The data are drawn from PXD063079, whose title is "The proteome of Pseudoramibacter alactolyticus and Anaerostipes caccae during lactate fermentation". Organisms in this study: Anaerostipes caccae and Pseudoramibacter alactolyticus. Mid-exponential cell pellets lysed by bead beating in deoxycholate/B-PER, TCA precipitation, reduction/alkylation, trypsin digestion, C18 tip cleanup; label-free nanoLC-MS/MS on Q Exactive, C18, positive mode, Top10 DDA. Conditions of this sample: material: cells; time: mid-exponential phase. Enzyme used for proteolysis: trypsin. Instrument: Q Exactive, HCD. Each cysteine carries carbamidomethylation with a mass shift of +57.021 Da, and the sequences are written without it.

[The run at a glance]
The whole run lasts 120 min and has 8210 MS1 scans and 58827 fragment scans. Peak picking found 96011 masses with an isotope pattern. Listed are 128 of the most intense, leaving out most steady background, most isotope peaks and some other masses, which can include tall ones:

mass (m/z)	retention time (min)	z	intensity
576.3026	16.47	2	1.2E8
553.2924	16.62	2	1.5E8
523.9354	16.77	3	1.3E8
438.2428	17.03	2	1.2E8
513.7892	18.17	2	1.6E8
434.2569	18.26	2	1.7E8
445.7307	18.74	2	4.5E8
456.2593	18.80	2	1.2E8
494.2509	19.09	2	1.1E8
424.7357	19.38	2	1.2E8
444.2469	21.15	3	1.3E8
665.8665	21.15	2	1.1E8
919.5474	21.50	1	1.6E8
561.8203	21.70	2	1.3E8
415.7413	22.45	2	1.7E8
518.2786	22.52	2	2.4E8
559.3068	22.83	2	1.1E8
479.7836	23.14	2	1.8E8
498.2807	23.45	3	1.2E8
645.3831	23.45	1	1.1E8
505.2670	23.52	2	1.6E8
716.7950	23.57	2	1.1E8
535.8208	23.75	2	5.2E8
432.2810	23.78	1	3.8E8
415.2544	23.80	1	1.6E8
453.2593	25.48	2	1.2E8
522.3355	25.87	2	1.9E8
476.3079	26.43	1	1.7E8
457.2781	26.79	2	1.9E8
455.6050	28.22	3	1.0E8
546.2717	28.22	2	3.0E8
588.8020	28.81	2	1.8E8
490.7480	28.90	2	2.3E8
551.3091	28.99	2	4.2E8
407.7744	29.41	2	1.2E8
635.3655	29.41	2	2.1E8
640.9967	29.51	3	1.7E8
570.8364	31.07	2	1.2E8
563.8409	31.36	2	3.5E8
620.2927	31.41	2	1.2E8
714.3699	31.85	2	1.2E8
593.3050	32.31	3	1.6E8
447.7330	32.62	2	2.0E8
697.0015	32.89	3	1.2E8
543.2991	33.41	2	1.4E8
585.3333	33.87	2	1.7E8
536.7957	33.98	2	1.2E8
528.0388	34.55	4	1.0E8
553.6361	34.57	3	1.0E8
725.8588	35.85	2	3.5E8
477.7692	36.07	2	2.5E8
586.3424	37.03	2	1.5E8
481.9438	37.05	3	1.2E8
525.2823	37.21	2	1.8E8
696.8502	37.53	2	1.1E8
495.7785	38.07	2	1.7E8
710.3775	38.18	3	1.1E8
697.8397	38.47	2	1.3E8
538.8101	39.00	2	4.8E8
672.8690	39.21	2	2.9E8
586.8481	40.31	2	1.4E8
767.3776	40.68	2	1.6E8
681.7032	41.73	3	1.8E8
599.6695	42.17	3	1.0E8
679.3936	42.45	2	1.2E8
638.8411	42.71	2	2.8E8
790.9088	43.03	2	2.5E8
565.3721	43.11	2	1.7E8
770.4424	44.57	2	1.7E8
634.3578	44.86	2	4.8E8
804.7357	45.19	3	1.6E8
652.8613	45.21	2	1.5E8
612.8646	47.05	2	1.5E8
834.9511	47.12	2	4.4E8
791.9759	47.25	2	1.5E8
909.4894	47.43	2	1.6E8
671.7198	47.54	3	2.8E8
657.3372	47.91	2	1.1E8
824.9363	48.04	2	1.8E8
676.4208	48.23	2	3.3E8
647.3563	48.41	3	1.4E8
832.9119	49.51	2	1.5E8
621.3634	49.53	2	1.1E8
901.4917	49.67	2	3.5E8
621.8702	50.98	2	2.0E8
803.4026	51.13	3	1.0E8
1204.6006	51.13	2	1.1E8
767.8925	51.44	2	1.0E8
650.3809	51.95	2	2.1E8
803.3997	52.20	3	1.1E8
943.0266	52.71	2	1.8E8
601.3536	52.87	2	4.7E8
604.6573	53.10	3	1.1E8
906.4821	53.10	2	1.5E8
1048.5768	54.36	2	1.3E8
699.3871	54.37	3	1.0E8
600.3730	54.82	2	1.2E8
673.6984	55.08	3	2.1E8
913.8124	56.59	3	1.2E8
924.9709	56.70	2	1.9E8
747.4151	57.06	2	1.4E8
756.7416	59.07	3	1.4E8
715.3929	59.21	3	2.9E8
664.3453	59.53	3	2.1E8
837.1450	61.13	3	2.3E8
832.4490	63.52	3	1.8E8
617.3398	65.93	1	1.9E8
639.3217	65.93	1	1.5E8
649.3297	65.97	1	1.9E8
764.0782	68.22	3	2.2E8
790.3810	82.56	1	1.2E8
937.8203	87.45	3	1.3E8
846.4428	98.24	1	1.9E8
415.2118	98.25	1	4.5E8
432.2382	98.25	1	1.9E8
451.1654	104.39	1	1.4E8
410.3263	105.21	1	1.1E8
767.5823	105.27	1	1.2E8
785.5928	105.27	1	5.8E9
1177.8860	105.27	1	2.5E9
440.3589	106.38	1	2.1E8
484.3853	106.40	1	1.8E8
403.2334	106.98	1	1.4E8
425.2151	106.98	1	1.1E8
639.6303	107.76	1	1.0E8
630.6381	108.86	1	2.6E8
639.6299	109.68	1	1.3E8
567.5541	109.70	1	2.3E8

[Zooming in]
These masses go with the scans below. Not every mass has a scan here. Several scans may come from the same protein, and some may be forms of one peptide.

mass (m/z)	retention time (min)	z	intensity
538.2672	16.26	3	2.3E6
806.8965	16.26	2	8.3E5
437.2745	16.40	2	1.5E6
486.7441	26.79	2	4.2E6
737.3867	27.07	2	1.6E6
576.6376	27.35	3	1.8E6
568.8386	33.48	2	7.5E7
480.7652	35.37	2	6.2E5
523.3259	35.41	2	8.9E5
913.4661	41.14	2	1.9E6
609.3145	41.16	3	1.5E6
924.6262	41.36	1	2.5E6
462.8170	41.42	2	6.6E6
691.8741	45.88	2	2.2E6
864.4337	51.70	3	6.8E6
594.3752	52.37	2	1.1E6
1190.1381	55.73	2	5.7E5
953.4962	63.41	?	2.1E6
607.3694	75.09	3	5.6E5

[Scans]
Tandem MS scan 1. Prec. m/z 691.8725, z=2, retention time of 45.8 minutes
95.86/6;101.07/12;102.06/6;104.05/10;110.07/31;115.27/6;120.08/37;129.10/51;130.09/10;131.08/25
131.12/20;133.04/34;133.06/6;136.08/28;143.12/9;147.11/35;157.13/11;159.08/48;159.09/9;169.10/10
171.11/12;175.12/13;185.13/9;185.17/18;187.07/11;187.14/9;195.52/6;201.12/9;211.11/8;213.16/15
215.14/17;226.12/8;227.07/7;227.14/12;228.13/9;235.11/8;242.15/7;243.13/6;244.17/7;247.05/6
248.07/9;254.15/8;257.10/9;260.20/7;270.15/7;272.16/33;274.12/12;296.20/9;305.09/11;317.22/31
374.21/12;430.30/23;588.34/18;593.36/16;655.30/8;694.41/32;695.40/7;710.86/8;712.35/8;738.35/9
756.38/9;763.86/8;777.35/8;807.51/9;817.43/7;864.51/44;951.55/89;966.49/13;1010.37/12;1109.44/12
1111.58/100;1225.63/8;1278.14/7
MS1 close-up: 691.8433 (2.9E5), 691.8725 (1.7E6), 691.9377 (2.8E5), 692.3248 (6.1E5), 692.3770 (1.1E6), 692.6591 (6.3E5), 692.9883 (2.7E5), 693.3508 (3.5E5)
Fragment matches:
m/z 147.11: y1
m/z 260.20: y2
m/z 317.22: y3
m/z 430.30: y4
m/z 593.36: y5
m/z 694.41: y6
m/z 807.51: y7
m/z 864.51: y8
m/z 951.55: y9
m/z 1111.58: y10
m/z 159.08: b2
m/z 272.16: b3
m/z 129.10: y1-H2O
m/z 130.09: y1-NH3
m/z 254.15: b3-H2O
m/z 131.08: a2
m/z 244.17: a3
m/z 143.12: int GL-CO
m/z 157.13: int AI-CO
m/z 171.11: int GL
m/z 185.13: int AI
m/z 187.14: int LT-CO
m/z 215.14: int LT
m/z 248.07: int CS
m/z 274.12: int IC
m/z 305.09: int CSG
m/z 133.04: immonium C(cam)
m/z 136.08: immonium Y
Putative IDs:
  SAICSGLTYLGIK - 0.99

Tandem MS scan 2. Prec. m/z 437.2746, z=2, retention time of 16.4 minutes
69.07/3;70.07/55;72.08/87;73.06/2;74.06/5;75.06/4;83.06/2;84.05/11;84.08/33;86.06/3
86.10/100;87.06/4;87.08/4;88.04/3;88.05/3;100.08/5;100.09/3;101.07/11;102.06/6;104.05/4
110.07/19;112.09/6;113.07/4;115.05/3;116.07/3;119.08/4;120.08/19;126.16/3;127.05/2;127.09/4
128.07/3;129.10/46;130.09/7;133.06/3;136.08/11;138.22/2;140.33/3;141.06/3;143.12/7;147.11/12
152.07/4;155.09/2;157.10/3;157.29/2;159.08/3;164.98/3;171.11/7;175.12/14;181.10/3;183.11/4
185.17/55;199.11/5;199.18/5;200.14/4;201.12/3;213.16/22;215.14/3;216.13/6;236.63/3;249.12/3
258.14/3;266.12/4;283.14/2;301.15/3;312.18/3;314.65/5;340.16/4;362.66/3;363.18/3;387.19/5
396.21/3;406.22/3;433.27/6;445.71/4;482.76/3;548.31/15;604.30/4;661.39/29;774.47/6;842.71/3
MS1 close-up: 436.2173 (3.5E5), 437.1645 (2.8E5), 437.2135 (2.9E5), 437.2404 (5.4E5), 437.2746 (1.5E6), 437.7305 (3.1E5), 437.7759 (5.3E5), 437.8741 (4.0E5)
Fragment matches:
m/z 147.11: y1
m/z 433.27: y4
m/z 548.31: y5
m/z 661.39: y6
m/z 774.47: y7
m/z 213.16: b2
m/z 129.10: y1-H2O
m/z 130.09: y1-NH3
m/z 185.17: a2
m/z 141.06: int AS-H2O
m/z 159.08: int AS
m/z 216.13: int SK
m/z 72.08: immonium V
m/z 84.08: immonium K-NH3
m/z 86.10: immonium L/I
m/z 88.04: immonium D
Putative IDs:
  VLLDASKK - 0.98

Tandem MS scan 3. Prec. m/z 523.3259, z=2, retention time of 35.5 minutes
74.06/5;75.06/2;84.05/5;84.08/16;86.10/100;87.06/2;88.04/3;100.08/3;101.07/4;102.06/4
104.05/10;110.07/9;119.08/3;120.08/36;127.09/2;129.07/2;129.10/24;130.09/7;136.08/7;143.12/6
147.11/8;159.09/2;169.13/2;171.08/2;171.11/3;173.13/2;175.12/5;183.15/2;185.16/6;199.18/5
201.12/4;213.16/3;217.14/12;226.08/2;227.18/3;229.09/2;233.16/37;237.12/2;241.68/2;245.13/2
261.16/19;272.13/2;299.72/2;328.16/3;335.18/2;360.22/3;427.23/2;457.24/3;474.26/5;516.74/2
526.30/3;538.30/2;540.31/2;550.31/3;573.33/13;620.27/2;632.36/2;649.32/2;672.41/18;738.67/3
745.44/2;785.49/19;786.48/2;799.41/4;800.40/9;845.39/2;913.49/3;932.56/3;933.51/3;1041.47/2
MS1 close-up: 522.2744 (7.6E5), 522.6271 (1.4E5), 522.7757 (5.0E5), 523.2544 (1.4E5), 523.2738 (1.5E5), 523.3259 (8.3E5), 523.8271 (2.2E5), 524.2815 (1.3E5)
Fragment matches:
m/z 147.11: y1
m/z 360.22: y3
m/z 474.26: y4
m/z 573.33: y5
m/z 672.41: y6
m/z 785.49: y7
m/z 932.56: y8
m/z 261.16: b2
m/z 129.10: y1-H2O
m/z 130.09: y1-NH3
m/z 457.24: y4-NH3
m/z 233.16: a2
m/z 185.16: int IV-CO
m/z 213.16: int IV
m/z 229.09: int NN
m/z 328.16: int VNN
m/z 84.08: immonium K-NH3
m/z 86.10: immonium L/I
m/z 87.06: immonium N
m/z 120.08: immonium F
Putative IDs:
  LFIVVNNVK - 0.99

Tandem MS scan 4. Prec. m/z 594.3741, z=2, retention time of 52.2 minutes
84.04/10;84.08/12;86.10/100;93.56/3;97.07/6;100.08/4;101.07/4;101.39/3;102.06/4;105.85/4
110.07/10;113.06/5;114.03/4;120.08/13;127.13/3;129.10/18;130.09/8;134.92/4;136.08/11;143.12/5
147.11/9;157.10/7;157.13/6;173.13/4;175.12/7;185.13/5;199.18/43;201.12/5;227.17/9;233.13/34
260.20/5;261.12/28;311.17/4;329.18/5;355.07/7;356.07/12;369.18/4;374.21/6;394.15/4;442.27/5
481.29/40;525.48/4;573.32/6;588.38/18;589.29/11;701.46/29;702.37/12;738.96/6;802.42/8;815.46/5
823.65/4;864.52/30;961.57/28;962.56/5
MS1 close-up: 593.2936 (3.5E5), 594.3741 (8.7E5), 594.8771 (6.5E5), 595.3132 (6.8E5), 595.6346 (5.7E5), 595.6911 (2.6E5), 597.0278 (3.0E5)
Fragment matches:
m/z 147.11: y1
m/z 260.20: y2
m/z 588.38: y5
m/z 701.46: y6
m/z 864.52: y7
m/z 961.57: y8
m/z 481.29: y8++
m/z 227.17: b2
m/z 129.10: y1-H2O
m/z 130.09: y1-NH3
m/z 199.18: a2
m/z 173.13: int IS-CO
m/z 201.12: int IS
m/z 233.13: int PY-CO
m/z 261.12: int PY
m/z 329.18: int ISQ
m/z 374.21: int IPY
m/z 442.27: int ISQI
m/z 589.29: int PYISQ
m/z 84.04: immonium Q-NH3
m/z 84.08: immonium K-NH3
m/z 86.10: immonium L/I
m/z 101.07: immonium Q
m/z 136.08: immonium Y
Putative IDs:
  LIPYISQIIK - 0.99

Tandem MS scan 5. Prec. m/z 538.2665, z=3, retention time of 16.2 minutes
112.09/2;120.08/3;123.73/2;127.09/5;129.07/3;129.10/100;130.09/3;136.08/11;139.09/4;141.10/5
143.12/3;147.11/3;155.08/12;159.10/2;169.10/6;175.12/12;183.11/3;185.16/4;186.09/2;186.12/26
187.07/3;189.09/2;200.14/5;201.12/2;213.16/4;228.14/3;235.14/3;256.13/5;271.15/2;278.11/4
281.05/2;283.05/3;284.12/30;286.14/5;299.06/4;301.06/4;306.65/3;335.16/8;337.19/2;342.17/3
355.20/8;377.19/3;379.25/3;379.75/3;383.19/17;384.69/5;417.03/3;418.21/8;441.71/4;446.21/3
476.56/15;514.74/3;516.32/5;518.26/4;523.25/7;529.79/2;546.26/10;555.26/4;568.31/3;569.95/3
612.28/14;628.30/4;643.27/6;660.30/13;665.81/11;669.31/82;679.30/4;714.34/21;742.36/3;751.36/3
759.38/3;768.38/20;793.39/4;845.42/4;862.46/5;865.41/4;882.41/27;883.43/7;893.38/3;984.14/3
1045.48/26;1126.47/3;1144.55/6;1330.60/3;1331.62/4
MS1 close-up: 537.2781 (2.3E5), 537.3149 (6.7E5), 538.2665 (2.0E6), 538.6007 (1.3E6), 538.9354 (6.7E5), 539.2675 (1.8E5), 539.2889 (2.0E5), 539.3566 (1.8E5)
Fragment matches:
m/z 175.12: y1
m/z 418.21: y3
m/z 555.26: y4
m/z 612.28: y5
m/z 306.65: y5++
m/z 669.31: y6
m/z 335.16: y6++
m/z 768.38: y7
m/z 384.69: y7++
m/z 882.41: y8
m/z 441.71: y8++
m/z 1045.48: y9
m/z 523.25: y9++
m/z 1144.55: y10
m/z 1330.60: y12
m/z 665.81: y12++
m/z 714.34: y13++
m/z 476.56: y13+++
m/z 186.12: b2
m/z 568.31: b6
m/z 845.42: b8
m/z 514.74: y9-NH3++
m/z 628.30: y11-H2O++
m/z 169.10: b2-NH3
m/z 127.09: int PG-CO
m/z 155.08: int PG
m/z 187.07: int GE
m/z 278.11: int YN
m/z 284.12: int PGE
m/z 286.14: int GEV
m/z 383.19: int PGEV
m/z 546.26: int PGEVY
m/z 660.30: int PGEVYN
m/z 112.09: immonium R-NH3
m/z 136.08: immonium Y
m/z 1331.62: y12 isotope
Putative IDs:
  GKPGEVYNVGGHNER - 0.99

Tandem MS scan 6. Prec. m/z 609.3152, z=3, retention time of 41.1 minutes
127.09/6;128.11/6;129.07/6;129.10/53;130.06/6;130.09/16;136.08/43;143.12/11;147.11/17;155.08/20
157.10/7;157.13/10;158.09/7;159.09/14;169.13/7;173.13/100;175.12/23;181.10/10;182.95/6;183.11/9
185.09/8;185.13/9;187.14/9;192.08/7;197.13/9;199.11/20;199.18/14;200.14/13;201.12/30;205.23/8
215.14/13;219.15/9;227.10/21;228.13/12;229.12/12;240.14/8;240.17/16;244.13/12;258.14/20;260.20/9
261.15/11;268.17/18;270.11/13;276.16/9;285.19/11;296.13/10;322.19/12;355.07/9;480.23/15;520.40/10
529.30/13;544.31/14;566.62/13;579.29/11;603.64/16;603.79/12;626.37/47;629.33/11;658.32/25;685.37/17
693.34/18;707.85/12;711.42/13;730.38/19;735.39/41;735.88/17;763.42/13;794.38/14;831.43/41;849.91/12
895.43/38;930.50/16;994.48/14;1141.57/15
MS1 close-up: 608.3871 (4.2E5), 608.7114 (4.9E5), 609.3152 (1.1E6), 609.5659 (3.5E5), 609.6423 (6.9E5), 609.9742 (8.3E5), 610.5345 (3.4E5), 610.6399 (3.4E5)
Fragment matches:
m/z 175.12: y1
m/z 480.23: y4
m/z 579.29: y5
m/z 693.34: y6
m/z 794.38: y7
m/z 895.43: y8
m/z 994.48: y9
m/z 1141.57: y10
m/z 201.12: b2
m/z 831.43: b8
m/z 930.50: b9
m/z 158.09: y1-NH3
m/z 730.38: y7-CH4SO
m/z 183.11: b2-H2O
m/z 173.13: a2
m/z 268.17: int PGI
m/z 270.11: int DPG
Putative IDs:
  SITDPGIFVTTNVM(ox)GTR isolated at M+1 - 0.99

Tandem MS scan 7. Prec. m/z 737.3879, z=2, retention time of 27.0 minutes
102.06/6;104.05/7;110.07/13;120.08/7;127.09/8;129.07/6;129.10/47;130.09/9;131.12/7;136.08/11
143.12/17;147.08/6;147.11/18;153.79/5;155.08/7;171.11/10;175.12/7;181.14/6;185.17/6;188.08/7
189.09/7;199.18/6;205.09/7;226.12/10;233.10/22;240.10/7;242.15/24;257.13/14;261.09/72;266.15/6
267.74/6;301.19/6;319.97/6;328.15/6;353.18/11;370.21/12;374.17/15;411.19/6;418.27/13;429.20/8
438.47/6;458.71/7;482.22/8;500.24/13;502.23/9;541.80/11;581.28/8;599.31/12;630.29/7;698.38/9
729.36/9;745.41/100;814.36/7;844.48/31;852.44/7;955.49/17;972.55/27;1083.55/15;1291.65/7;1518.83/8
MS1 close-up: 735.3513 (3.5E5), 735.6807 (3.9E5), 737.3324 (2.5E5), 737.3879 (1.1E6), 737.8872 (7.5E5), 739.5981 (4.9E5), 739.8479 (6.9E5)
Fragment matches:
m/z 147.11: y1
m/z 418.27: y4
m/z 745.41: y7
m/z 844.48: y8
m/z 261.09: b2
m/z 374.17: b3
m/z 502.23: b4
m/z 630.29: b5
m/z 729.36: b6
m/z 129.10: y1-H2O
m/z 130.09: y1-NH3
m/z 541.80: y10-H2O++
m/z 233.10: a2
m/z 143.12: int AV-CO
m/z 171.11: int AV
m/z 242.15: int IQ
m/z 257.13: int QQ
m/z 328.15: int PTE
m/z 370.21: int IQQ
m/z 429.20: int PTET
m/z 500.24: int PTETA
m/z 102.06: immonium E
m/z 104.05: immonium M
Putative IDs:
  MEIQQVPTETAVK - 0.99

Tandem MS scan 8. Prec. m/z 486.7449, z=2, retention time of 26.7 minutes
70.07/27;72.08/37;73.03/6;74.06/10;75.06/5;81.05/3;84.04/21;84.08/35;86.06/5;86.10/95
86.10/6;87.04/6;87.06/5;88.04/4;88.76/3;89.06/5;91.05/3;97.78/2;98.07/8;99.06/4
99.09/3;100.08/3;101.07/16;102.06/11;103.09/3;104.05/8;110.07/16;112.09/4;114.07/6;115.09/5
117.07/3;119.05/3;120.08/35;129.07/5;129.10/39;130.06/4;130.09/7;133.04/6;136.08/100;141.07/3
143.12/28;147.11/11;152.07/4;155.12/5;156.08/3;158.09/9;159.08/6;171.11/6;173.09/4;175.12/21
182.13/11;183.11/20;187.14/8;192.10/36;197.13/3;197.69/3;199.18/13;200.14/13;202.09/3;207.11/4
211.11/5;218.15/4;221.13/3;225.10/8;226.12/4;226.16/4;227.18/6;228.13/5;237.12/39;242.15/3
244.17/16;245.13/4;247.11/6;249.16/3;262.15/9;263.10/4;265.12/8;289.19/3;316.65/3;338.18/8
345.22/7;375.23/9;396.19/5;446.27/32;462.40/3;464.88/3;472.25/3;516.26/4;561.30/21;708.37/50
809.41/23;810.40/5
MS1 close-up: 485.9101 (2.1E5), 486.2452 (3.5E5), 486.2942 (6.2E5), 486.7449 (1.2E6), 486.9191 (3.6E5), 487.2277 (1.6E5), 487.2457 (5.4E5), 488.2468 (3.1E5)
Fragment matches:
m/z 175.12: y1
m/z 345.22: y3
m/z 446.27: y4
m/z 561.30: y5
m/z 708.37: y6
m/z 809.41: y7
m/z 265.12: b2
m/z 158.09: y1-NH3
m/z 247.11: b2-H2O
m/z 237.12: a2
m/z 141.07: int TG-H2O
m/z 143.12: int GI-CO
m/z 159.08: int TG
m/z 171.11: int GI
m/z 263.10: int FD
m/z 74.06: immonium T
m/z 86.10: immonium L/I
m/z 88.04: immonium D
m/z 112.09: immonium R-NH3
m/z 120.08: immonium F
m/z 136.08: immonium Y
Putative IDs:
  YTFDTGIR - 0.99

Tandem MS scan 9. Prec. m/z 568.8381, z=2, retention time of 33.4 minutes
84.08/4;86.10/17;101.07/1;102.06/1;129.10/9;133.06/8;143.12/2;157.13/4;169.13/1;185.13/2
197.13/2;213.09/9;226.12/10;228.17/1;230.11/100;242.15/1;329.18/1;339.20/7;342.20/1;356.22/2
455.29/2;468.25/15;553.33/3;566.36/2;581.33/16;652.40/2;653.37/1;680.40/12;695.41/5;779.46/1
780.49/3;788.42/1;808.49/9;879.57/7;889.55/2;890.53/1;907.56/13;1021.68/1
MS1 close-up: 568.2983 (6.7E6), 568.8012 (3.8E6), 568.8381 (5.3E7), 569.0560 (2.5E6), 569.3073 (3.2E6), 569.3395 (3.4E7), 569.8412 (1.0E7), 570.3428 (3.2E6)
Fragment matches: no assignments
Putative IDs: not identified

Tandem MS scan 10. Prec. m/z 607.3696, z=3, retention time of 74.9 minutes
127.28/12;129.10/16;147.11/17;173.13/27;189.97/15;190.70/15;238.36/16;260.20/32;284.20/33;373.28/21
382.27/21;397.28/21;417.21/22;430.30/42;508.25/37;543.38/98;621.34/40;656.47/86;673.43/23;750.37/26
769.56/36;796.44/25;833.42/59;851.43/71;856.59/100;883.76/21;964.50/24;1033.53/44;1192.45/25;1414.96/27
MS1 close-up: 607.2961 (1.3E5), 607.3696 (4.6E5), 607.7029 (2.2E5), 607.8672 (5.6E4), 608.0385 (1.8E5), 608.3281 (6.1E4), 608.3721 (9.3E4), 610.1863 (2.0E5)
Fragment matches:
m/z 147.11: y1
m/z 260.20: y2
m/z 373.28: y3
m/z 430.30: y4
m/z 543.38: y5
m/z 656.47: y6
m/z 769.56: y7
m/z 856.59: y8
m/z 508.25: b5
m/z 621.34: b6
m/z 750.37: b7
m/z 851.43: b8
m/z 964.50: b9
m/z 129.10: y1-H2O
m/z 833.42: b8-H2O
m/z 417.21: b8-H2O++
m/z 1033.53: b10-H2O
m/z 284.20: int LLG
m/z 397.28: int LLLG
Putative IDs:
  LGAEHIETLSLLLGLLK - 0.99

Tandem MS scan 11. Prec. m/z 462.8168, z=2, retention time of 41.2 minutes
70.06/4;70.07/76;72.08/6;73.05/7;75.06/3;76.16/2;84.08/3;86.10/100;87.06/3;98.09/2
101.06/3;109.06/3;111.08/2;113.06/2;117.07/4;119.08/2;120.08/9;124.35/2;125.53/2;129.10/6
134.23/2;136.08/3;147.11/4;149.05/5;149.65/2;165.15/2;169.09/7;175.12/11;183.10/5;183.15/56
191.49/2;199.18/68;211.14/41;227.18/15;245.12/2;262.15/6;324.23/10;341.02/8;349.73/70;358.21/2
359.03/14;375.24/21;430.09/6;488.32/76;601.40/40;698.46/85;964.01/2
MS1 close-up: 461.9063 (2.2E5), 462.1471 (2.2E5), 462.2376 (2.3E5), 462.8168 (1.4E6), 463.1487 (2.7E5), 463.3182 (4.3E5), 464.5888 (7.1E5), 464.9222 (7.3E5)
Fragment matches:
m/z 175.12: y1
m/z 262.15: y2
m/z 375.24: y3
m/z 488.32: y4
m/z 601.40: y5
m/z 698.46: y6
m/z 349.73: y6++
m/z 227.18: b2
m/z 324.23: b3
m/z 245.12: y2-NH3
m/z 358.21: y3-NH3
m/z 199.18: a2
m/z 183.15: int IP-CO
m/z 211.14: int IP
m/z 70.07: immonium P
m/z 86.10: immonium L/I
Putative IDs:
  LIPLIISR - 0.99

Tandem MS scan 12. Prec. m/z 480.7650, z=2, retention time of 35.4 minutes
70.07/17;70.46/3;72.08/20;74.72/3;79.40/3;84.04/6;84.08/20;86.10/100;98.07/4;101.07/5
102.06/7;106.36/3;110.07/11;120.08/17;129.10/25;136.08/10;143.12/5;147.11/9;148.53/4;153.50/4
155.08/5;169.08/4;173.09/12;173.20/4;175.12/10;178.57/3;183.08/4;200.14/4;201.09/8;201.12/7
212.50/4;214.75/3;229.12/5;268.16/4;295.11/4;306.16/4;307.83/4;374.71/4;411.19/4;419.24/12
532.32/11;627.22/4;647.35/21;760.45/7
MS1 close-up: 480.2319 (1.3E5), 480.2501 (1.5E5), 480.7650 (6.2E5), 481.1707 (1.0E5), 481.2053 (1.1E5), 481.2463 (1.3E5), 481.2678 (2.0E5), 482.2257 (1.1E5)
Fragment matches:
m/z 175.12: y1
m/z 306.16: y2
m/z 419.24: y3
m/z 532.32: y4
m/z 647.35: y5
m/z 760.45: y6
m/z 201.09: b2
m/z 183.08: b2-H2O
m/z 102.06: a1
m/z 173.09: a2
m/z 201.12: int LD-CO
m/z 229.12: int LD
m/z 84.04: immonium E-H2O
m/z 86.10: immonium L/I
Putative IDs:
  EALDIIMR - 0.99

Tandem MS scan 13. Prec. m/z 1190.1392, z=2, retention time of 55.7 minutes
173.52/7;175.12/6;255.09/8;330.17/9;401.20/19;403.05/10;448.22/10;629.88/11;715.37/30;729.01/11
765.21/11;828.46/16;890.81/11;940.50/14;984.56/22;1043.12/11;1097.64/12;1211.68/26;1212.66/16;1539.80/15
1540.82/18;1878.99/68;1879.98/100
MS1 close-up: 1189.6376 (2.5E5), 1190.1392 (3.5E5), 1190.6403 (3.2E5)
Fragment matches:
m/z 175.12: y1
m/z 448.22: y4
m/z 715.37: y7
m/z 828.46: y8
m/z 984.56: y10
m/z 1097.64: y11
m/z 1211.68: y12
m/z 1539.80: y15
m/z 1878.99: y18
m/z 330.17: b3
m/z 401.20: b4
m/z 1879.98: y18 isotope
Putative IDs:
  LTDAVPEINDVNLGVLPAVEGSR isolated at M+1 - 0.90
  LTDAVPEINDVN(deam)LGVLPAVEGSR - 0.05
The 1 Da shift has two readings: isotope or deamidation.

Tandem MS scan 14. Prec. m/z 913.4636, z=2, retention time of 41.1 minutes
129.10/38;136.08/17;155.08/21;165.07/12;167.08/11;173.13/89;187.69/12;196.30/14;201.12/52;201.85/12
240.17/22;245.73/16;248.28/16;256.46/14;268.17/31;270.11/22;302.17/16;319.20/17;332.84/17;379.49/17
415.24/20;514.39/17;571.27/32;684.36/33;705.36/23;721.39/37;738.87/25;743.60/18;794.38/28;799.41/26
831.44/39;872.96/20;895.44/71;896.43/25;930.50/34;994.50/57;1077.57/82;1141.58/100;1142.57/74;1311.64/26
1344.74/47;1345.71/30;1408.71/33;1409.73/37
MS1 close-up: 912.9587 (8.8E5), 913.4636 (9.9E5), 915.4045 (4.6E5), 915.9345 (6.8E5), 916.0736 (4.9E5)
Fragment matches:
m/z 794.38: y7
m/z 895.44: y8
m/z 994.50: y9
m/z 1141.58: y10
m/z 1408.71: y13
m/z 201.12: b2
m/z 302.17: b3
m/z 571.27: b6
m/z 684.36: b7
m/z 831.44: b8
m/z 930.50: b9
m/z 1345.71: b13
m/z 1077.57: y10-CH4SO
m/z 1344.74: y13-CH4SO
m/z 173.13: a2
m/z 155.08: int PG
m/z 268.17: int PGI
m/z 270.11: int DPG
m/z 415.24: int PGIF
m/z 1409.73: y13 isotope
Putative IDs:
  SITDPGIFVTTNVM(ox)GTR isolated at M+1 - 0.99

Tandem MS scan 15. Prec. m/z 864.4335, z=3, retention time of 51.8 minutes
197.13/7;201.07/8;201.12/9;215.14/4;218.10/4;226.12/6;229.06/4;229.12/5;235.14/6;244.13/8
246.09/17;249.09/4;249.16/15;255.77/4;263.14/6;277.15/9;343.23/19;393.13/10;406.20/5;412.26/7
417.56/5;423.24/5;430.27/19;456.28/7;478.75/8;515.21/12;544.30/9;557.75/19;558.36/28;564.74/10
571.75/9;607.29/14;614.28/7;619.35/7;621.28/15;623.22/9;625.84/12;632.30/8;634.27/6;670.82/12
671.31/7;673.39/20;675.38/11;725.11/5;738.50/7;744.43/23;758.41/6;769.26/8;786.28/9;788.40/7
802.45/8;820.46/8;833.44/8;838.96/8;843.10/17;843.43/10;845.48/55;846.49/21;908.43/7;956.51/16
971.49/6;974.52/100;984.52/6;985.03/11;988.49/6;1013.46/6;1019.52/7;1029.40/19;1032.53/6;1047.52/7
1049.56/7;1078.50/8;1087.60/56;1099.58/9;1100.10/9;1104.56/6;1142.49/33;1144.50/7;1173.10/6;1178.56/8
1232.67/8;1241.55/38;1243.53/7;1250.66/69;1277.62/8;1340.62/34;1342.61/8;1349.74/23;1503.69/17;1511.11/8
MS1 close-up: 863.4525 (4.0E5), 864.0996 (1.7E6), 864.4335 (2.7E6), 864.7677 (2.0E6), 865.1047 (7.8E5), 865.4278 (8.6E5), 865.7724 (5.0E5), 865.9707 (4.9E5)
Fragment matches: no assignments
Putative IDs: unidentified

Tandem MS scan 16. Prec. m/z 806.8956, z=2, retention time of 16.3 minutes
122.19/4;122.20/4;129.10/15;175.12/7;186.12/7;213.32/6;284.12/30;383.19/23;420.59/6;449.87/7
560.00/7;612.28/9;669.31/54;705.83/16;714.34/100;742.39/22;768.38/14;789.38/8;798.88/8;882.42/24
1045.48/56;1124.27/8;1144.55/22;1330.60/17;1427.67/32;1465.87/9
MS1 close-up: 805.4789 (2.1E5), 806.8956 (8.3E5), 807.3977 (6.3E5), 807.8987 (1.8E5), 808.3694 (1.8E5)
Same neutral mass as scan 5, at another charge and at about the same time. Recurring here: that scan's y5, y6, y7, y8, y9, y10, y12 and y13++.
Fragment matches:
m/z 175.12: y1
m/z 612.28: y5
m/z 669.31: y6
m/z 768.38: y7
m/z 882.42: y8
m/z 1045.48: y9
m/z 1144.55: y10
m/z 1330.60: y12
m/z 1427.67: y13
m/z 714.34: y13++
m/z 186.12: b2
m/z 705.83: y13-NH3++
m/z 284.12: int PGE
m/z 383.19: int PGEV
Putative IDs:
  GKPGEVYNVGGHNER - 0.99

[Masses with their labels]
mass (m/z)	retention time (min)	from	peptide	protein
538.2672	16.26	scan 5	GKPGEVYNVGGHNER	rfbB
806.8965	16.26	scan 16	GKPGEVYNVGGHNER	rfbB
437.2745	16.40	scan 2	VLLDASKK	rfbB
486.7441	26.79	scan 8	YTFDTGIR	rfbB
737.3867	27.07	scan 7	MEIQQVPTETAVK	PTS system sorbose subfamily IIB component (B0MIH8)
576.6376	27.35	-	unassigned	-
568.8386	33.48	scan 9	unassigned	-
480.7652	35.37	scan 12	EALDIIMR	ackA
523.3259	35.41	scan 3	LFIVVNNVK	PTS system sorbose subfamily IIB component (B0MIH8)
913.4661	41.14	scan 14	SITDPGIFVTTNVM(ox)GTR isolated at M+1	rfbB
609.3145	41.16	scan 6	SITDPGIFVTTNVM(ox)GTR isolated at M+1	rfbB
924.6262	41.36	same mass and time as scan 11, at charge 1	LIPLIISR	rfbB
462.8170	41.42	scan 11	LIPLIISR	rfbB
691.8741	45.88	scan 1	SAICSGLTYLGIK	ackA
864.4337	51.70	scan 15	unassigned	-
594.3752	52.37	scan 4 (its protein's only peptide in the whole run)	LIPYISQIIK	Transcriptional regulator, TetR family (E6MIV2) (rests on one peptide)
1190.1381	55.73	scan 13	LTDAVPEINDVNLGVLPAVEGSR isolated at M+1	PTS system sorbose subfamily IIB component (B0MIH8)
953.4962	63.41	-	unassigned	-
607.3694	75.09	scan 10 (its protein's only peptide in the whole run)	LGAEHIETLSLLLGLLK	ATPase family associated with various cellular activities (AAA) (B0MGP4) (rests on one peptide)

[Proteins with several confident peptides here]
- Scans 1 and 12: 2 peptides of Acetate kinase (ackA, E6MEM9, Pseudoramibacter alactolyticus). These scans cover residues 62-69 and 340-352 of its 398 residues.
- Scans 2, 5, 6, 8, 11, 14 and 16: 5 peptides of dTDP-glucose 4,6-dehydratase (rfbB, B0MHD1, Anaerostipes caccae). These scans cover residues 90-114, 193-200, 236-250 and 300-307 of its 345 residues.
- Scans 3, 7 and 13: 3 peptides of PTS system sorbose subfamily IIB component (ANACAC_03433, B0MIH8, Anaerostipes caccae). These scans cover residues 78-86, 91-113 and 139-151 of its 159 residues.